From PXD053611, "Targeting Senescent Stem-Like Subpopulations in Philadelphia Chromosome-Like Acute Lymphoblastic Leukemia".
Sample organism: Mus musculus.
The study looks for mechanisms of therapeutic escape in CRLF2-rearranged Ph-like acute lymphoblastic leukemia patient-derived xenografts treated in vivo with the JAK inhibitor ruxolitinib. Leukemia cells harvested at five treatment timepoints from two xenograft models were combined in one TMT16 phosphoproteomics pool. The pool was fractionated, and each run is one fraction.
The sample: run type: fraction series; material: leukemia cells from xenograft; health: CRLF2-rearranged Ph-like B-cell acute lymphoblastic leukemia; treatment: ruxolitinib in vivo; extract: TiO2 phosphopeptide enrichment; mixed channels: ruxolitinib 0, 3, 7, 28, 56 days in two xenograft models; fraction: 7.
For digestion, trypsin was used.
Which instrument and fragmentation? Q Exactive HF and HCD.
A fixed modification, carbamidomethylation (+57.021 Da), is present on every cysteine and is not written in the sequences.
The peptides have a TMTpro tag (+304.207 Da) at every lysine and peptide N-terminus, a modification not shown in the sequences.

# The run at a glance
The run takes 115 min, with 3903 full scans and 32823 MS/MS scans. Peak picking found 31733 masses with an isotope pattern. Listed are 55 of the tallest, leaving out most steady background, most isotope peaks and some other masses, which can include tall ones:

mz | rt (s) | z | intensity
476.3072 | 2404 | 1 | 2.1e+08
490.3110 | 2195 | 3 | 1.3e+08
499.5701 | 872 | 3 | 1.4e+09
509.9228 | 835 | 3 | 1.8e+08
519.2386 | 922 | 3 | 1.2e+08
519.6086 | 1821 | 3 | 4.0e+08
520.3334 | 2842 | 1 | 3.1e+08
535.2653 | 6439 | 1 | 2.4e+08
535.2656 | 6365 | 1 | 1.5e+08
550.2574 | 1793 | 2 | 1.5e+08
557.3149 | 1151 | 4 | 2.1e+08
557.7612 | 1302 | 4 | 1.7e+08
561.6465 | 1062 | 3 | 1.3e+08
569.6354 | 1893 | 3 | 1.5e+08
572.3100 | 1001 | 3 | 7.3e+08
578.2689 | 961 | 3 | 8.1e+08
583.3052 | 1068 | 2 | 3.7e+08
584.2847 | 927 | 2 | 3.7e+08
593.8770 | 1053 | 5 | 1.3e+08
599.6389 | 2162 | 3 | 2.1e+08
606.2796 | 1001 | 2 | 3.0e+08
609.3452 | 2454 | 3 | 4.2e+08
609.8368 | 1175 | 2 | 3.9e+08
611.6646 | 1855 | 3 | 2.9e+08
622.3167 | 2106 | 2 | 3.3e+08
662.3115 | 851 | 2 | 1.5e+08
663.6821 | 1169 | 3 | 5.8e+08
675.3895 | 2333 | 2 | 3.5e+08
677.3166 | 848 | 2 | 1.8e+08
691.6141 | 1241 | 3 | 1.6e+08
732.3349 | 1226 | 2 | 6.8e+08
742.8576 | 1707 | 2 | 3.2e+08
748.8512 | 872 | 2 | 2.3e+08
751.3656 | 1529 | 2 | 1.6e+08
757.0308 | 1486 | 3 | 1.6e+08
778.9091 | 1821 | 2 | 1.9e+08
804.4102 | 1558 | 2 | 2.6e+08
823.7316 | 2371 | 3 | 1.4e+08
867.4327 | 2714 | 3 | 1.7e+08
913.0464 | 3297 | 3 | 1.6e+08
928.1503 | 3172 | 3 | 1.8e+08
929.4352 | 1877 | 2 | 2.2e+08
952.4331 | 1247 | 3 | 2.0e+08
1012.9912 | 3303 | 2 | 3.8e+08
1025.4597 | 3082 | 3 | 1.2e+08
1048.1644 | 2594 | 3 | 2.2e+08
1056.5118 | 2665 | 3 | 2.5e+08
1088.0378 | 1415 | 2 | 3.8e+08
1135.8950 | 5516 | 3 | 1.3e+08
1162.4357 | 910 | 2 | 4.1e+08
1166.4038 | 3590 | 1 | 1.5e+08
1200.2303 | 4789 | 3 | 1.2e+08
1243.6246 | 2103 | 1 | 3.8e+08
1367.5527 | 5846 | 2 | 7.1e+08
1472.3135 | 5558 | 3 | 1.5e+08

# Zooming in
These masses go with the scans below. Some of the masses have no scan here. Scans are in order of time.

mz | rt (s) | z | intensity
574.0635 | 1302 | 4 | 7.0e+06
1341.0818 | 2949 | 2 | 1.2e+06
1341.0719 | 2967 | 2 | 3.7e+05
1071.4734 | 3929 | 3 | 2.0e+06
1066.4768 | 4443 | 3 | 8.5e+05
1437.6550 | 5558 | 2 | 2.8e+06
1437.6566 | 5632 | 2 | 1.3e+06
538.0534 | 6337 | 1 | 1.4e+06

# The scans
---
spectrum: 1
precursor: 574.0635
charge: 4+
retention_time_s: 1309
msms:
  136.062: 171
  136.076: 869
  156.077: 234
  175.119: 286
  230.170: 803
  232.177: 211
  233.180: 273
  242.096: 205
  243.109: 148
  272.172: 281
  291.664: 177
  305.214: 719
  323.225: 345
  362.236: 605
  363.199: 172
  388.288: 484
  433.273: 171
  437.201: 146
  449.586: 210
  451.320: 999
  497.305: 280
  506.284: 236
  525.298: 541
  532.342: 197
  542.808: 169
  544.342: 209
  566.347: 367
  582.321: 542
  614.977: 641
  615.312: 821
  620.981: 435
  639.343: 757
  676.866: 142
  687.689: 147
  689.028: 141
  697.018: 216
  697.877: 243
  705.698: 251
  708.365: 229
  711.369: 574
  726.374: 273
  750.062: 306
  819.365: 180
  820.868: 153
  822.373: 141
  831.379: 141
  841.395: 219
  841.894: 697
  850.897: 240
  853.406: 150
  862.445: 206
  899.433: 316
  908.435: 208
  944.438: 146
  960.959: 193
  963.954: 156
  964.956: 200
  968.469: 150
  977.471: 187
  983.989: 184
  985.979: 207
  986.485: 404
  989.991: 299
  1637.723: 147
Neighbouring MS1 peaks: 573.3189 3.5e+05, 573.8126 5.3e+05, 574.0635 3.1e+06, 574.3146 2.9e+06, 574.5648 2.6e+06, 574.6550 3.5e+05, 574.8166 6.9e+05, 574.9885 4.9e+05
Potential peptides: unidentified

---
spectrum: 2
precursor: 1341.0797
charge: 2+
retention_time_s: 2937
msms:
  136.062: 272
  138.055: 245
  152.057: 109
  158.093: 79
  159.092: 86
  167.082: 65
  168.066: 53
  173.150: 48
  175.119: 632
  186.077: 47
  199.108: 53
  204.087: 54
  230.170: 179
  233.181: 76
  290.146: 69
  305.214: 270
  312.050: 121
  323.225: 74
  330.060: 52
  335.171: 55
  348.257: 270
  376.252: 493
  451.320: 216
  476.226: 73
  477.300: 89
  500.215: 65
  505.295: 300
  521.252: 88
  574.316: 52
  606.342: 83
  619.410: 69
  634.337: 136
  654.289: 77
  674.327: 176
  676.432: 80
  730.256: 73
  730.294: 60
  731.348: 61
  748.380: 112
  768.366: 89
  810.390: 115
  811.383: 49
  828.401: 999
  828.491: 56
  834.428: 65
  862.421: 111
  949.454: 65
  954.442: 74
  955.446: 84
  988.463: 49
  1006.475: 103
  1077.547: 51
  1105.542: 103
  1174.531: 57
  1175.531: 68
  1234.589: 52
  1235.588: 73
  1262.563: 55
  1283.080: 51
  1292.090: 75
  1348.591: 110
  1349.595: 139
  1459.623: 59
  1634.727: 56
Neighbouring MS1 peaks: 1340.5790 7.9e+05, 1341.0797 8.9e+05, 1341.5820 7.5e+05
Potential peptides: {"AEENNSGVESSGYGS(ph)PGPTWDR selected as M+1": 0.99}
Peak annotations: 158.093 is y_1-NH3, 159.092 is immonium W, 175.119 is y_1, 199.108 is internal PT, 290.146 is y_2, 305.214 is cleaved tag, 348.257 is a_1, 376.252 is b_1, 476.226 is y_3, 477.300 is a_2, 500.215 is internal PTWD, 505.295 is b_2, 606.342 is a_3, 634.337 is b_3, 654.289 is internal PGPTWD, 674.327 is y_5, 731.348 is y_6, 748.380 is b_4, 810.390 is y_7-H2O, 828.401 is y_7, 834.428 is a_5, 862.421 is b_5, 949.454 is b_6, 954.442 is y_9-H3PO4, 955.446 is y_9-H3PO4+i, 988.463 is b_7-H2O, 1006.475 is b_7, 1077.547 is a_8, 1105.542 is b_8, 1174.531 is y_11-H3PO4, 1175.531 is y_11-H3PO4+i, 1234.589 is b_9, 1235.588 is b_9+i, 1348.591 is y_13-H3PO4, 1349.595 is y_13-H3PO4+i

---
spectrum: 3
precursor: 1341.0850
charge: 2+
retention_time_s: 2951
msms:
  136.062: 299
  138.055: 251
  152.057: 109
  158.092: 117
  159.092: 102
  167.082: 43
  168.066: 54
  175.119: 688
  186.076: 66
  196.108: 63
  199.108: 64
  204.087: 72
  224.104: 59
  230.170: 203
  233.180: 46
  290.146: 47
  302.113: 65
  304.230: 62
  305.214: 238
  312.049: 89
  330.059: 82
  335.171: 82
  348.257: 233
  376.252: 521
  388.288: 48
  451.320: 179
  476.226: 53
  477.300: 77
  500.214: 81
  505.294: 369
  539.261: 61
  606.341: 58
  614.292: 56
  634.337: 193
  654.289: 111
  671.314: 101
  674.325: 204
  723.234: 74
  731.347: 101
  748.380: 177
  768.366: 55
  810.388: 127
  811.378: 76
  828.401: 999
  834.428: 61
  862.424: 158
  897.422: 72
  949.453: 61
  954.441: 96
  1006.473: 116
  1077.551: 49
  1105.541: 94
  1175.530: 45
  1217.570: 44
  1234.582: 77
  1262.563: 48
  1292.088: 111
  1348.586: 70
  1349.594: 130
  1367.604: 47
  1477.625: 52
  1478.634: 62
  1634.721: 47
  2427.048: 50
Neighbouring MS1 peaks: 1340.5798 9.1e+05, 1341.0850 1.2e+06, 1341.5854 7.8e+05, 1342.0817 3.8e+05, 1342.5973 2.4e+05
Potential peptides: {"AEENNSGVESSGYGS(ph)PGPTWDR selected as M+1": 0.99}
Peak annotations: 158.092 is y_1-NH3, 159.092 is immonium W, 175.119 is y_1, 199.108 is internal PT, 290.146 is y_2, 302.113 is internal WD, 305.214 is cleaved tag, 348.257 is a_1, 376.252 is b_1, 476.226 is y_3, 477.300 is a_2, 500.214 is internal PTWD, 505.294 is b_2, 539.261 is internal PGPTW, 606.341 is a_3, 634.337 is b_3, 654.289 is internal PGPTWD, 674.325 is y_5, 731.347 is y_6, 748.380 is b_4, 810.388 is y_7-H2O, 811.378 is y_7-NH3, 828.401 is y_7, 834.428 is a_5, 862.424 is b_5, 897.422 is y_8-H3PO4, 949.453 is b_6, 954.441 is y_9-H3PO4, 1006.473 is b_7, 1077.551 is a_8, 1105.541 is b_8, 1217.570 is b_9-NH3, 1234.582 is b_9, 1348.586 is y_13-H3PO4, 1349.594 is y_13-H3PO4+i, 1477.625 is y_14-H3PO4, 1478.634 is y_14-H3PO4+i

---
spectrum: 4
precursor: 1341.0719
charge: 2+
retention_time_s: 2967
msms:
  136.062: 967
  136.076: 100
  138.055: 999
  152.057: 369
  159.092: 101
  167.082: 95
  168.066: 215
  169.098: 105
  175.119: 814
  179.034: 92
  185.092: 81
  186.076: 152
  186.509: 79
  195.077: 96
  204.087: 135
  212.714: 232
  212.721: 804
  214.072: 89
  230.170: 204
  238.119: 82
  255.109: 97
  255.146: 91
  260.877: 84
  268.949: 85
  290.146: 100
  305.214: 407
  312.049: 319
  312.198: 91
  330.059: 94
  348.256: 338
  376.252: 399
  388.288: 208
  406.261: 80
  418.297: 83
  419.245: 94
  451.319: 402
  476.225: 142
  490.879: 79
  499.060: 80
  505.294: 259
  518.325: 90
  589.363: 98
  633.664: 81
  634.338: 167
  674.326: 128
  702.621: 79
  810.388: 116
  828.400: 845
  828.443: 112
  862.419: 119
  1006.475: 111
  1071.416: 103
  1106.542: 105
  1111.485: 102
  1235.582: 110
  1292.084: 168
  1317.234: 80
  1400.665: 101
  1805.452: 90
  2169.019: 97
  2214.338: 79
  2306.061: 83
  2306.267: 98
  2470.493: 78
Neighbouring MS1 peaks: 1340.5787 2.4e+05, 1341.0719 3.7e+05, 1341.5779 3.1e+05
Potential peptides: {"AEENNSGVESSGYGS(ph)PGPTWDR selected as M+1": 0.40, "AEENNSGVES(ph)SGYGSPGPTWDR selected as M+1": 0.15, "AEENNSGVESS(ph)GYGSPGPTWDR selected as M+1": 0.10, "AEENN(deam)SGVES(ph)SGYGSPGPTWDR": 0.10}
Peak annotations (best match): 136.076 is immonium Y, 159.092 is immonium W, 175.119 is y_1, 290.146 is y_2, 305.214 is cleaved tag, 348.256 is a_1, 376.252 is b_1, 476.225 is y_3, 505.294 is b_2, 634.338 is b_3, 674.326 is y_5, 810.388 is y_7-H2O, 828.400 is y_7, 862.419 is b_5, 1006.475 is b_7

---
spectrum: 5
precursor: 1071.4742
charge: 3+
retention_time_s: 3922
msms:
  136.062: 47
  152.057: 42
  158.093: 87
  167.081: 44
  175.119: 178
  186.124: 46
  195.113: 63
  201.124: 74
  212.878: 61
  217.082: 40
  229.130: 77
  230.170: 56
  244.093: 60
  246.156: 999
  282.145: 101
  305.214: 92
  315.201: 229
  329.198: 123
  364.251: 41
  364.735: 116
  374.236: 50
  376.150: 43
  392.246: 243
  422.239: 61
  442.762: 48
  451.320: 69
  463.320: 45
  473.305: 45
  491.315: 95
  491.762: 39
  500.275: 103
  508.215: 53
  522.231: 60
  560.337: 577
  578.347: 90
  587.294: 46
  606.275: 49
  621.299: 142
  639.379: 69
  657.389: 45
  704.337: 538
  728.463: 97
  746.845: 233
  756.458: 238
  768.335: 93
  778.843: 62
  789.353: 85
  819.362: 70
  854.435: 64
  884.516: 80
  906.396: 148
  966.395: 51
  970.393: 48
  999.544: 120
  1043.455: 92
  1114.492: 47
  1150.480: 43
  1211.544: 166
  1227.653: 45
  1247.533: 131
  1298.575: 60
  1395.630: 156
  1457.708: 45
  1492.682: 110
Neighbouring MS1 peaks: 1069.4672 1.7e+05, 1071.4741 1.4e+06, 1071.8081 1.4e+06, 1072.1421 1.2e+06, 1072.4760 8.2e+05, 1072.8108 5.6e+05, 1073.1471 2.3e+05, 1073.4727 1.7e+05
Potential peptides: {"SVS(ph)PVQDLDDDTPPSPAHSDM(ox)PYDAR": 0.99}
Peak annotations: 158.093 is y_1-NH3, 175.119 is y_1, 195.113 is internal PP, 217.082 is internal DT, 229.130 is y_2-NH3, 244.093 is internal QD, 246.156 is y_2, 282.145 is internal PPS, 305.214 is cleaved tag, 364.251 is a_1, 376.150 is internal PYD, 392.246 is b_1, 463.320 is a_2, 473.305 is b_2-H2O, 491.315 is b_2, 508.215 is internal PAHSD, 560.337 is b_3-H3PO4, 587.294 is internal PPSPAH, 621.299 is y_5, 657.389 is b_4-H3PO4, 704.337 is y_6-CH4SO, 746.845 is y_14-CH4SO^2, 756.458 is b_5-H3PO4, 768.335 is y_6, 778.843 is y_14^2, 819.362 is y_7-CH4SO, 854.435 is b_5, 884.516 is b_6-H3PO4, 906.396 is y_8-CH4SO, 970.393 is y_8, 999.544 is b_7-H3PO4, 1043.455 is y_9-CH4SO, 1114.492 is y_10-CH4SO, 1211.544 is y_11-CH4SO, 1227.653 is b_9-H3PO4, 1298.575 is y_12-CH4SO, 1395.630 is y_13-CH4SO, 1457.708 is b_11-H3PO4, 1492.682 is y_14-CH4SO

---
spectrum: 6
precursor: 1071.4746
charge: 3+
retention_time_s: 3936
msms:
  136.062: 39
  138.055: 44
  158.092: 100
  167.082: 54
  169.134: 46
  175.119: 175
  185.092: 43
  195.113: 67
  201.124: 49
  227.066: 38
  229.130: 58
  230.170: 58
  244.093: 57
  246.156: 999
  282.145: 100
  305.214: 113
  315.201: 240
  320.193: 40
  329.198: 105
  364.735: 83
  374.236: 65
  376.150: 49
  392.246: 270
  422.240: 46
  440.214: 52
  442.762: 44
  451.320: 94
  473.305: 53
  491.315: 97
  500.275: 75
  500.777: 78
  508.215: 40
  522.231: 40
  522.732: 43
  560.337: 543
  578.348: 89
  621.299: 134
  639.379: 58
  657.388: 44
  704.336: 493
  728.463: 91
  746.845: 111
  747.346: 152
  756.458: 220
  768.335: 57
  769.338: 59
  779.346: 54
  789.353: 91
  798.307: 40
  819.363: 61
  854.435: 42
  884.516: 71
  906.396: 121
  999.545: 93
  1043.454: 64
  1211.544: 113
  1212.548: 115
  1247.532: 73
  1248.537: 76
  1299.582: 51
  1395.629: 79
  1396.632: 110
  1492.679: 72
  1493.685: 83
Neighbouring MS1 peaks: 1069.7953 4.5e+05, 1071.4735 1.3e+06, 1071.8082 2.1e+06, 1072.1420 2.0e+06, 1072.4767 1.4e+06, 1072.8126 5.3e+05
The same precursor as scan 5 and at about the same time. The peaks in common include scan 5's b_1, b_2, b_5, y_1, y_2, y_5 and y_6.
Potential peptides: {"SVS(ph)PVQDLDDDTPPSPAHSDM(ox)PYDAR": 0.90}
Peak annotations: 158.092 is y_1-NH3, 167.082 is internal PS-H2O, 175.119 is y_1, 185.092 is internal PS, 195.113 is internal PP, 229.130 is y_2-NH3, 244.093 is internal QD, 246.156 is y_2, 282.145 is internal PPS, 305.214 is cleaved tag, 376.150 is internal PYD, 392.246 is b_1, 440.214 is internal PVQD, 473.305 is b_2-H2O, 491.315 is b_2, 508.215 is internal PAHSD, 560.337 is b_3-H3PO4, 621.299 is y_5, 657.388 is b_4-H3PO4, 704.336 is y_6-CH4SO, 756.458 is b_5-H3PO4, 768.335 is y_6, 819.363 is y_7-CH4SO, 854.435 is b_5, 884.516 is b_6-H3PO4, 906.396 is y_8-CH4SO, 999.545 is b_7-H3PO4, 1043.454 is y_9-CH4SO, 1211.544 is y_11-CH4SO, 1212.548 is y_11-CH4SO+i, 1395.629 is y_13-CH4SO, 1396.632 is y_13-CH4SO+i, 1492.679 is y_14-CH4SO, 1493.685 is y_14-CH4SO+i

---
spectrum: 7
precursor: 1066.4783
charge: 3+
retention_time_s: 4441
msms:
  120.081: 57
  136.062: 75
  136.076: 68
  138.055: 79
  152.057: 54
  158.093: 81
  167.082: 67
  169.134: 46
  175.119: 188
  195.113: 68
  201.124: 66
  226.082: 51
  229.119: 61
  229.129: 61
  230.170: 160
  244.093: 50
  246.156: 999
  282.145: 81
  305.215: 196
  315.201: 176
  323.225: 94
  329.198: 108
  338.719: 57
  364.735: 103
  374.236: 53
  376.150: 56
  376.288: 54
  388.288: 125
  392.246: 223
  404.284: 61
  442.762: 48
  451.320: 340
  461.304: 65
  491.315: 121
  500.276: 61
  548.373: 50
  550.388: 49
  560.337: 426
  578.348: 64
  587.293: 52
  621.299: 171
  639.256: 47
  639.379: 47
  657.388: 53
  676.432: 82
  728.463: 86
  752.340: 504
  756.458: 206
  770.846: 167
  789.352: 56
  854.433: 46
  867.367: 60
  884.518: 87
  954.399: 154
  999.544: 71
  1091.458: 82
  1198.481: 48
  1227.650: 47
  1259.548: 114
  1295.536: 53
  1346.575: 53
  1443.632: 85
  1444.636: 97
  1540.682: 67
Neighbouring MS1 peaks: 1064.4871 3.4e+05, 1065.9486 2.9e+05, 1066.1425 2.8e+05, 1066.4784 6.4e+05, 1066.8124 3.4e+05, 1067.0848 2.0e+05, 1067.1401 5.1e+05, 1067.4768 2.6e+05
Potential peptides: {"SVS(ph)PVQDLDDDTPPSPAHSDMPYDAR selected as M+1": 0.99}
Peak annotations: 136.076 is immonium Y, 158.093 is y_1-NH3, 175.119 is y_1, 195.113 is internal PP, 201.124 is internal DL-CO, 229.119 is internal DL, 229.129 is y_2-NH3, 244.093 is internal QD, 246.156 is y_2, 282.145 is internal PPS, 305.215 is cleaved tag, 376.150 is internal PYD, 392.246 is b_1, 491.315 is b_2, 560.337 is b_3-H3PO4, 587.293 is internal PPSPAH, 621.299 is y_5, 639.256 is internal PAHSDM, 657.388 is b_4-H3PO4, 752.340 is y_6, 756.458 is b_5-H3PO4, 770.846 is y_14^2, 854.433 is b_5, 867.367 is y_7, 884.518 is b_6-H3PO4, 954.399 is y_8, 999.544 is b_7-H3PO4, 1091.458 is y_9, 1227.650 is b_9-H3PO4, 1259.548 is y_11, 1346.575 is y_12, 1443.632 is y_13, 1444.636 is y_13+i, 1540.682 is y_14

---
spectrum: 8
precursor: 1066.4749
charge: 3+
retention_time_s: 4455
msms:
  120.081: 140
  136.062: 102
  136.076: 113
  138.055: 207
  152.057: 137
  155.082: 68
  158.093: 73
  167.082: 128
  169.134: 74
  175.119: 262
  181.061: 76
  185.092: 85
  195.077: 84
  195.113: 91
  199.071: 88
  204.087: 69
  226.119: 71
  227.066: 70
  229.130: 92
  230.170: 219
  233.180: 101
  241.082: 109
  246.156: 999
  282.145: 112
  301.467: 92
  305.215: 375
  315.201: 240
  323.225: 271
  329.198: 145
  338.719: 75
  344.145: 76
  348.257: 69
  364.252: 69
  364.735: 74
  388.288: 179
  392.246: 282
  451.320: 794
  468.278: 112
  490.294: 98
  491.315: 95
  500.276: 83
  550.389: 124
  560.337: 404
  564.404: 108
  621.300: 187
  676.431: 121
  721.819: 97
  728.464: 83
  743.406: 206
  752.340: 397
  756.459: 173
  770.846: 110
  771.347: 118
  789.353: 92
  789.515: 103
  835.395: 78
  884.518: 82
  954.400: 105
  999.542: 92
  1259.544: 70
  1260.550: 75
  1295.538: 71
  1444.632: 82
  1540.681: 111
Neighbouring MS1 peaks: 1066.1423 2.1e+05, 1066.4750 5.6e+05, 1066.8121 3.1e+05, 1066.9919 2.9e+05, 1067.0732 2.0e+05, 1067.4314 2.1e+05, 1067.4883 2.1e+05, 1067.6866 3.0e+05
Potential peptides: {"SVS(ph)PVQDLDDDTPPSPAHSDMPYDAR selected as M+1": 0.98}
Peak annotations: 136.076 is immonium Y, 158.093 is y_1-NH3, 175.119 is y_1, 229.130 is y_2-NH3, 246.156 is y_2, 282.145 is internal PPS, 305.215 is cleaved tag, 344.145 is internal DLD, 364.252 is a_1, 392.246 is b_1, 491.315 is b_2, 560.337 is b_3-H3PO4, 621.300 is y_5, 752.340 is y_6, 756.459 is b_5-H3PO4, 770.846 is y_14^2, 771.347 is y_14^2+i, 884.518 is b_6-H3PO4, 954.400 is y_8, 999.542 is b_7-H3PO4, 1259.544 is y_11, 1260.550 is y_11+i, 1540.681 is y_14

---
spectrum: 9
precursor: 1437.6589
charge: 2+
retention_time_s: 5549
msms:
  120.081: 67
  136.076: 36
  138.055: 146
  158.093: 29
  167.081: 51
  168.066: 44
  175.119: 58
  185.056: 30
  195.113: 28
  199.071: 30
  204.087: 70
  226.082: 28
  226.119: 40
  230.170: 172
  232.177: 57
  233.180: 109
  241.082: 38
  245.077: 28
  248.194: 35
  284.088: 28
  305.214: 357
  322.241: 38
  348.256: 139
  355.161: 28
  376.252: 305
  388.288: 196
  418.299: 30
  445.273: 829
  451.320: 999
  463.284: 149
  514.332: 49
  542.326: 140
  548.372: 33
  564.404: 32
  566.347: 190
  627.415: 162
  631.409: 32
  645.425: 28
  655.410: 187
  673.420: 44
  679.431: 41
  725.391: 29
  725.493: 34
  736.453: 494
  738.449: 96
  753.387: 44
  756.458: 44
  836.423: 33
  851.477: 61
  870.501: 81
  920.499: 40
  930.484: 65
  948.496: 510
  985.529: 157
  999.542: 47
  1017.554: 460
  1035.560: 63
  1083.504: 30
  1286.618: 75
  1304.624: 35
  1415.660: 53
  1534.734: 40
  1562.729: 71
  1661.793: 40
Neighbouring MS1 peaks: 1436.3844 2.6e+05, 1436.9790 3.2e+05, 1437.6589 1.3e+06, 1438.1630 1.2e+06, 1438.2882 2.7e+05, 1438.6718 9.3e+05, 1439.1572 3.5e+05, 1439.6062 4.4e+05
Potential peptides: {"AS(ph)PITNDGEDEFVPS(ph)DGLDK": 0.99}
Peak annotations: 120.081 is immonium F, 245.077 is internal ED, 305.214 is cleaved tag, 348.256 is a_1, 376.252 is b_1, 445.273 is b_2-H3PO4, 451.320 is y_1, 542.326 is b_3-H3PO4, 566.347 is y_2, 655.410 is b_4-H3PO4, 679.431 is y_3, 725.391 is a_4, 736.453 is y_4, 753.387 is b_4, 756.458 is b_5-H3PO4, 836.423 is b_5-H2O, 851.477 is y_5, 870.501 is b_6-H3PO4, 920.499 is y_6-H3PO4, 985.529 is b_7-H3PO4, 1017.554 is y_7-H3PO4, 1083.504 is b_7, 1286.618 is b_10-H3PO4, 1415.660 is b_11-H3PO4, 1562.729 is b_12-H3PO4, 1661.793 is b_13-H3PO4

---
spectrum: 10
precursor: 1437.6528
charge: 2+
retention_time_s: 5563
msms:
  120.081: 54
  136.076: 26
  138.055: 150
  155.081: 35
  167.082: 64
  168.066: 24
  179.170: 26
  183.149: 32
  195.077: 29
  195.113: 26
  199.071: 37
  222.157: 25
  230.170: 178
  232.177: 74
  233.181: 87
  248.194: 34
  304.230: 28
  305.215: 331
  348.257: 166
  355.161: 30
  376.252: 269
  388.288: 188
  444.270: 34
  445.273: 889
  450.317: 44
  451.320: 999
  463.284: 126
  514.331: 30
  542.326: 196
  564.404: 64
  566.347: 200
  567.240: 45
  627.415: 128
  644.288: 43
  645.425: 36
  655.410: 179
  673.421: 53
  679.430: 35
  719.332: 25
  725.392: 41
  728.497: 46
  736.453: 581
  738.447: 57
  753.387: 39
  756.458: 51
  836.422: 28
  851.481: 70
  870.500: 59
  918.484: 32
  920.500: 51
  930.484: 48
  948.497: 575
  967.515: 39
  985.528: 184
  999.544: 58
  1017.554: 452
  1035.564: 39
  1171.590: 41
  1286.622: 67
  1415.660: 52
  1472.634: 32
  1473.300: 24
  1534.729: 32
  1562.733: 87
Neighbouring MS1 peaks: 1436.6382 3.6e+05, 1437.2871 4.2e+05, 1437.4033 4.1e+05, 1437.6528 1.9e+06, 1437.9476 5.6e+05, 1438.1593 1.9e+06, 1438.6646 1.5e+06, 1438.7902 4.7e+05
The same precursor as scan 9 and at about the same time. Recurring here: that scan's b_1, b_4, y_1, y_2, y_3, y_4 and y_5.
Potential peptides: {"AS(ph)PITNDGEDEFVPS(ph)DGLDK": 0.98}
Peak annotations: 120.081 is immonium F, 305.215 is cleaved tag, 348.257 is a_1, 376.252 is b_1, 445.273 is b_2-H3PO4, 451.320 is y_1, 542.326 is b_3-H3PO4, 566.347 is y_2, 655.410 is b_4-H3PO4, 679.430 is y_3, 725.392 is a_4, 736.453 is y_4, 753.387 is b_4, 756.458 is b_5-H3PO4, 836.422 is b_5-H2O, 851.481 is y_5, 870.500 is b_6-H3PO4, 920.500 is y_6-H3PO4, 985.528 is b_7-H3PO4, 1017.554 is y_7-H3PO4, 1171.590 is b_9-H3PO4, 1286.622 is b_10-H3PO4, 1415.660 is b_11-H3PO4, 1562.733 is b_12-H3PO4

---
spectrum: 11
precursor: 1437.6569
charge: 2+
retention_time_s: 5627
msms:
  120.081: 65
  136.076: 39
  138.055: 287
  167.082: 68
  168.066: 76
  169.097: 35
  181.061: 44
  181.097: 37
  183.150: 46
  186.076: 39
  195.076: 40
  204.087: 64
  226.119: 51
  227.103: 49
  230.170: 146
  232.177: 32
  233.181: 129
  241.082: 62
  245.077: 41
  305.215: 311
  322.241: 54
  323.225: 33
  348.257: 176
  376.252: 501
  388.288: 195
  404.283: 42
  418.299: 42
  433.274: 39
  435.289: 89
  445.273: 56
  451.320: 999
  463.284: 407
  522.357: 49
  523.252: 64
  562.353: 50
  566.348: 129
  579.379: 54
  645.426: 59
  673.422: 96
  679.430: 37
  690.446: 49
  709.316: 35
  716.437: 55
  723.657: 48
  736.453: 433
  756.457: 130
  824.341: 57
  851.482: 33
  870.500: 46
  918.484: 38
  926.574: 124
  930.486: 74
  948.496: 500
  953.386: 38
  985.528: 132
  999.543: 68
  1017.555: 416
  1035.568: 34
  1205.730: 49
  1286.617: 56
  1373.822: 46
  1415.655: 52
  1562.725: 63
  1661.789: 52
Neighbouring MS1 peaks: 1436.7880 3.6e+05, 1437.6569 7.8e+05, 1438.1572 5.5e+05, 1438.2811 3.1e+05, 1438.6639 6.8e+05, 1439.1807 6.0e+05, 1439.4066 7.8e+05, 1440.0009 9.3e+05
Same precursor as scan 9. A modification may sit on another residue here, which would move the fragments between the two sites. Shared peaks include scan 9's b_1, y_1, y_2, y_3, y_4 and y_5.
Potential peptides: {"ASPIT(ph)NDGEDEFVPS(ph)DGLDK": 0.99}
Peak annotations: 120.081 is immonium F, 245.077 is internal ED, 305.215 is cleaved tag, 348.257 is a_1, 376.252 is b_1, 435.289 is a_2, 445.273 is b_2-H2O, 451.320 is y_1, 463.284 is b_2, 566.348 is y_2, 645.426 is a_4, 673.422 is b_4, 679.430 is y_3, 736.453 is y_4, 756.457 is b_5-H3PO4, 851.482 is y_5, 870.500 is b_6-H3PO4, 985.528 is b_7-H3PO4, 1017.555 is y_7-H3PO4, 1286.617 is b_10-H3PO4, 1415.655 is b_11-H3PO4, 1562.725 is b_12-H3PO4, 1661.789 is b_13-H3PO4

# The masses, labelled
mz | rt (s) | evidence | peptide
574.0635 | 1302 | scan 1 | not assigned
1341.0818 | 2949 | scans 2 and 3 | AEENNSGVESSGYGS(ph)PGPTWDR selected as M+1
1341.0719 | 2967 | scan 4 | AEENNSGVESSGYGS(ph)PGPTWDR selected as M+1 (only a guess)
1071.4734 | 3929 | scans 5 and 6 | SVS(ph)PVQDLDDDTPPSPAHSDM(ox)PYDAR
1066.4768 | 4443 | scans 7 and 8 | SVS(ph)PVQDLDDDTPPSPAHSDMPYDAR selected as M+1
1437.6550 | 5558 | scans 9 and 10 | AS(ph)PITNDGEDEFVPS(ph)DGLDK
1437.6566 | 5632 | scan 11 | ASPIT(ph)NDGEDEFVPS(ph)DGLDK
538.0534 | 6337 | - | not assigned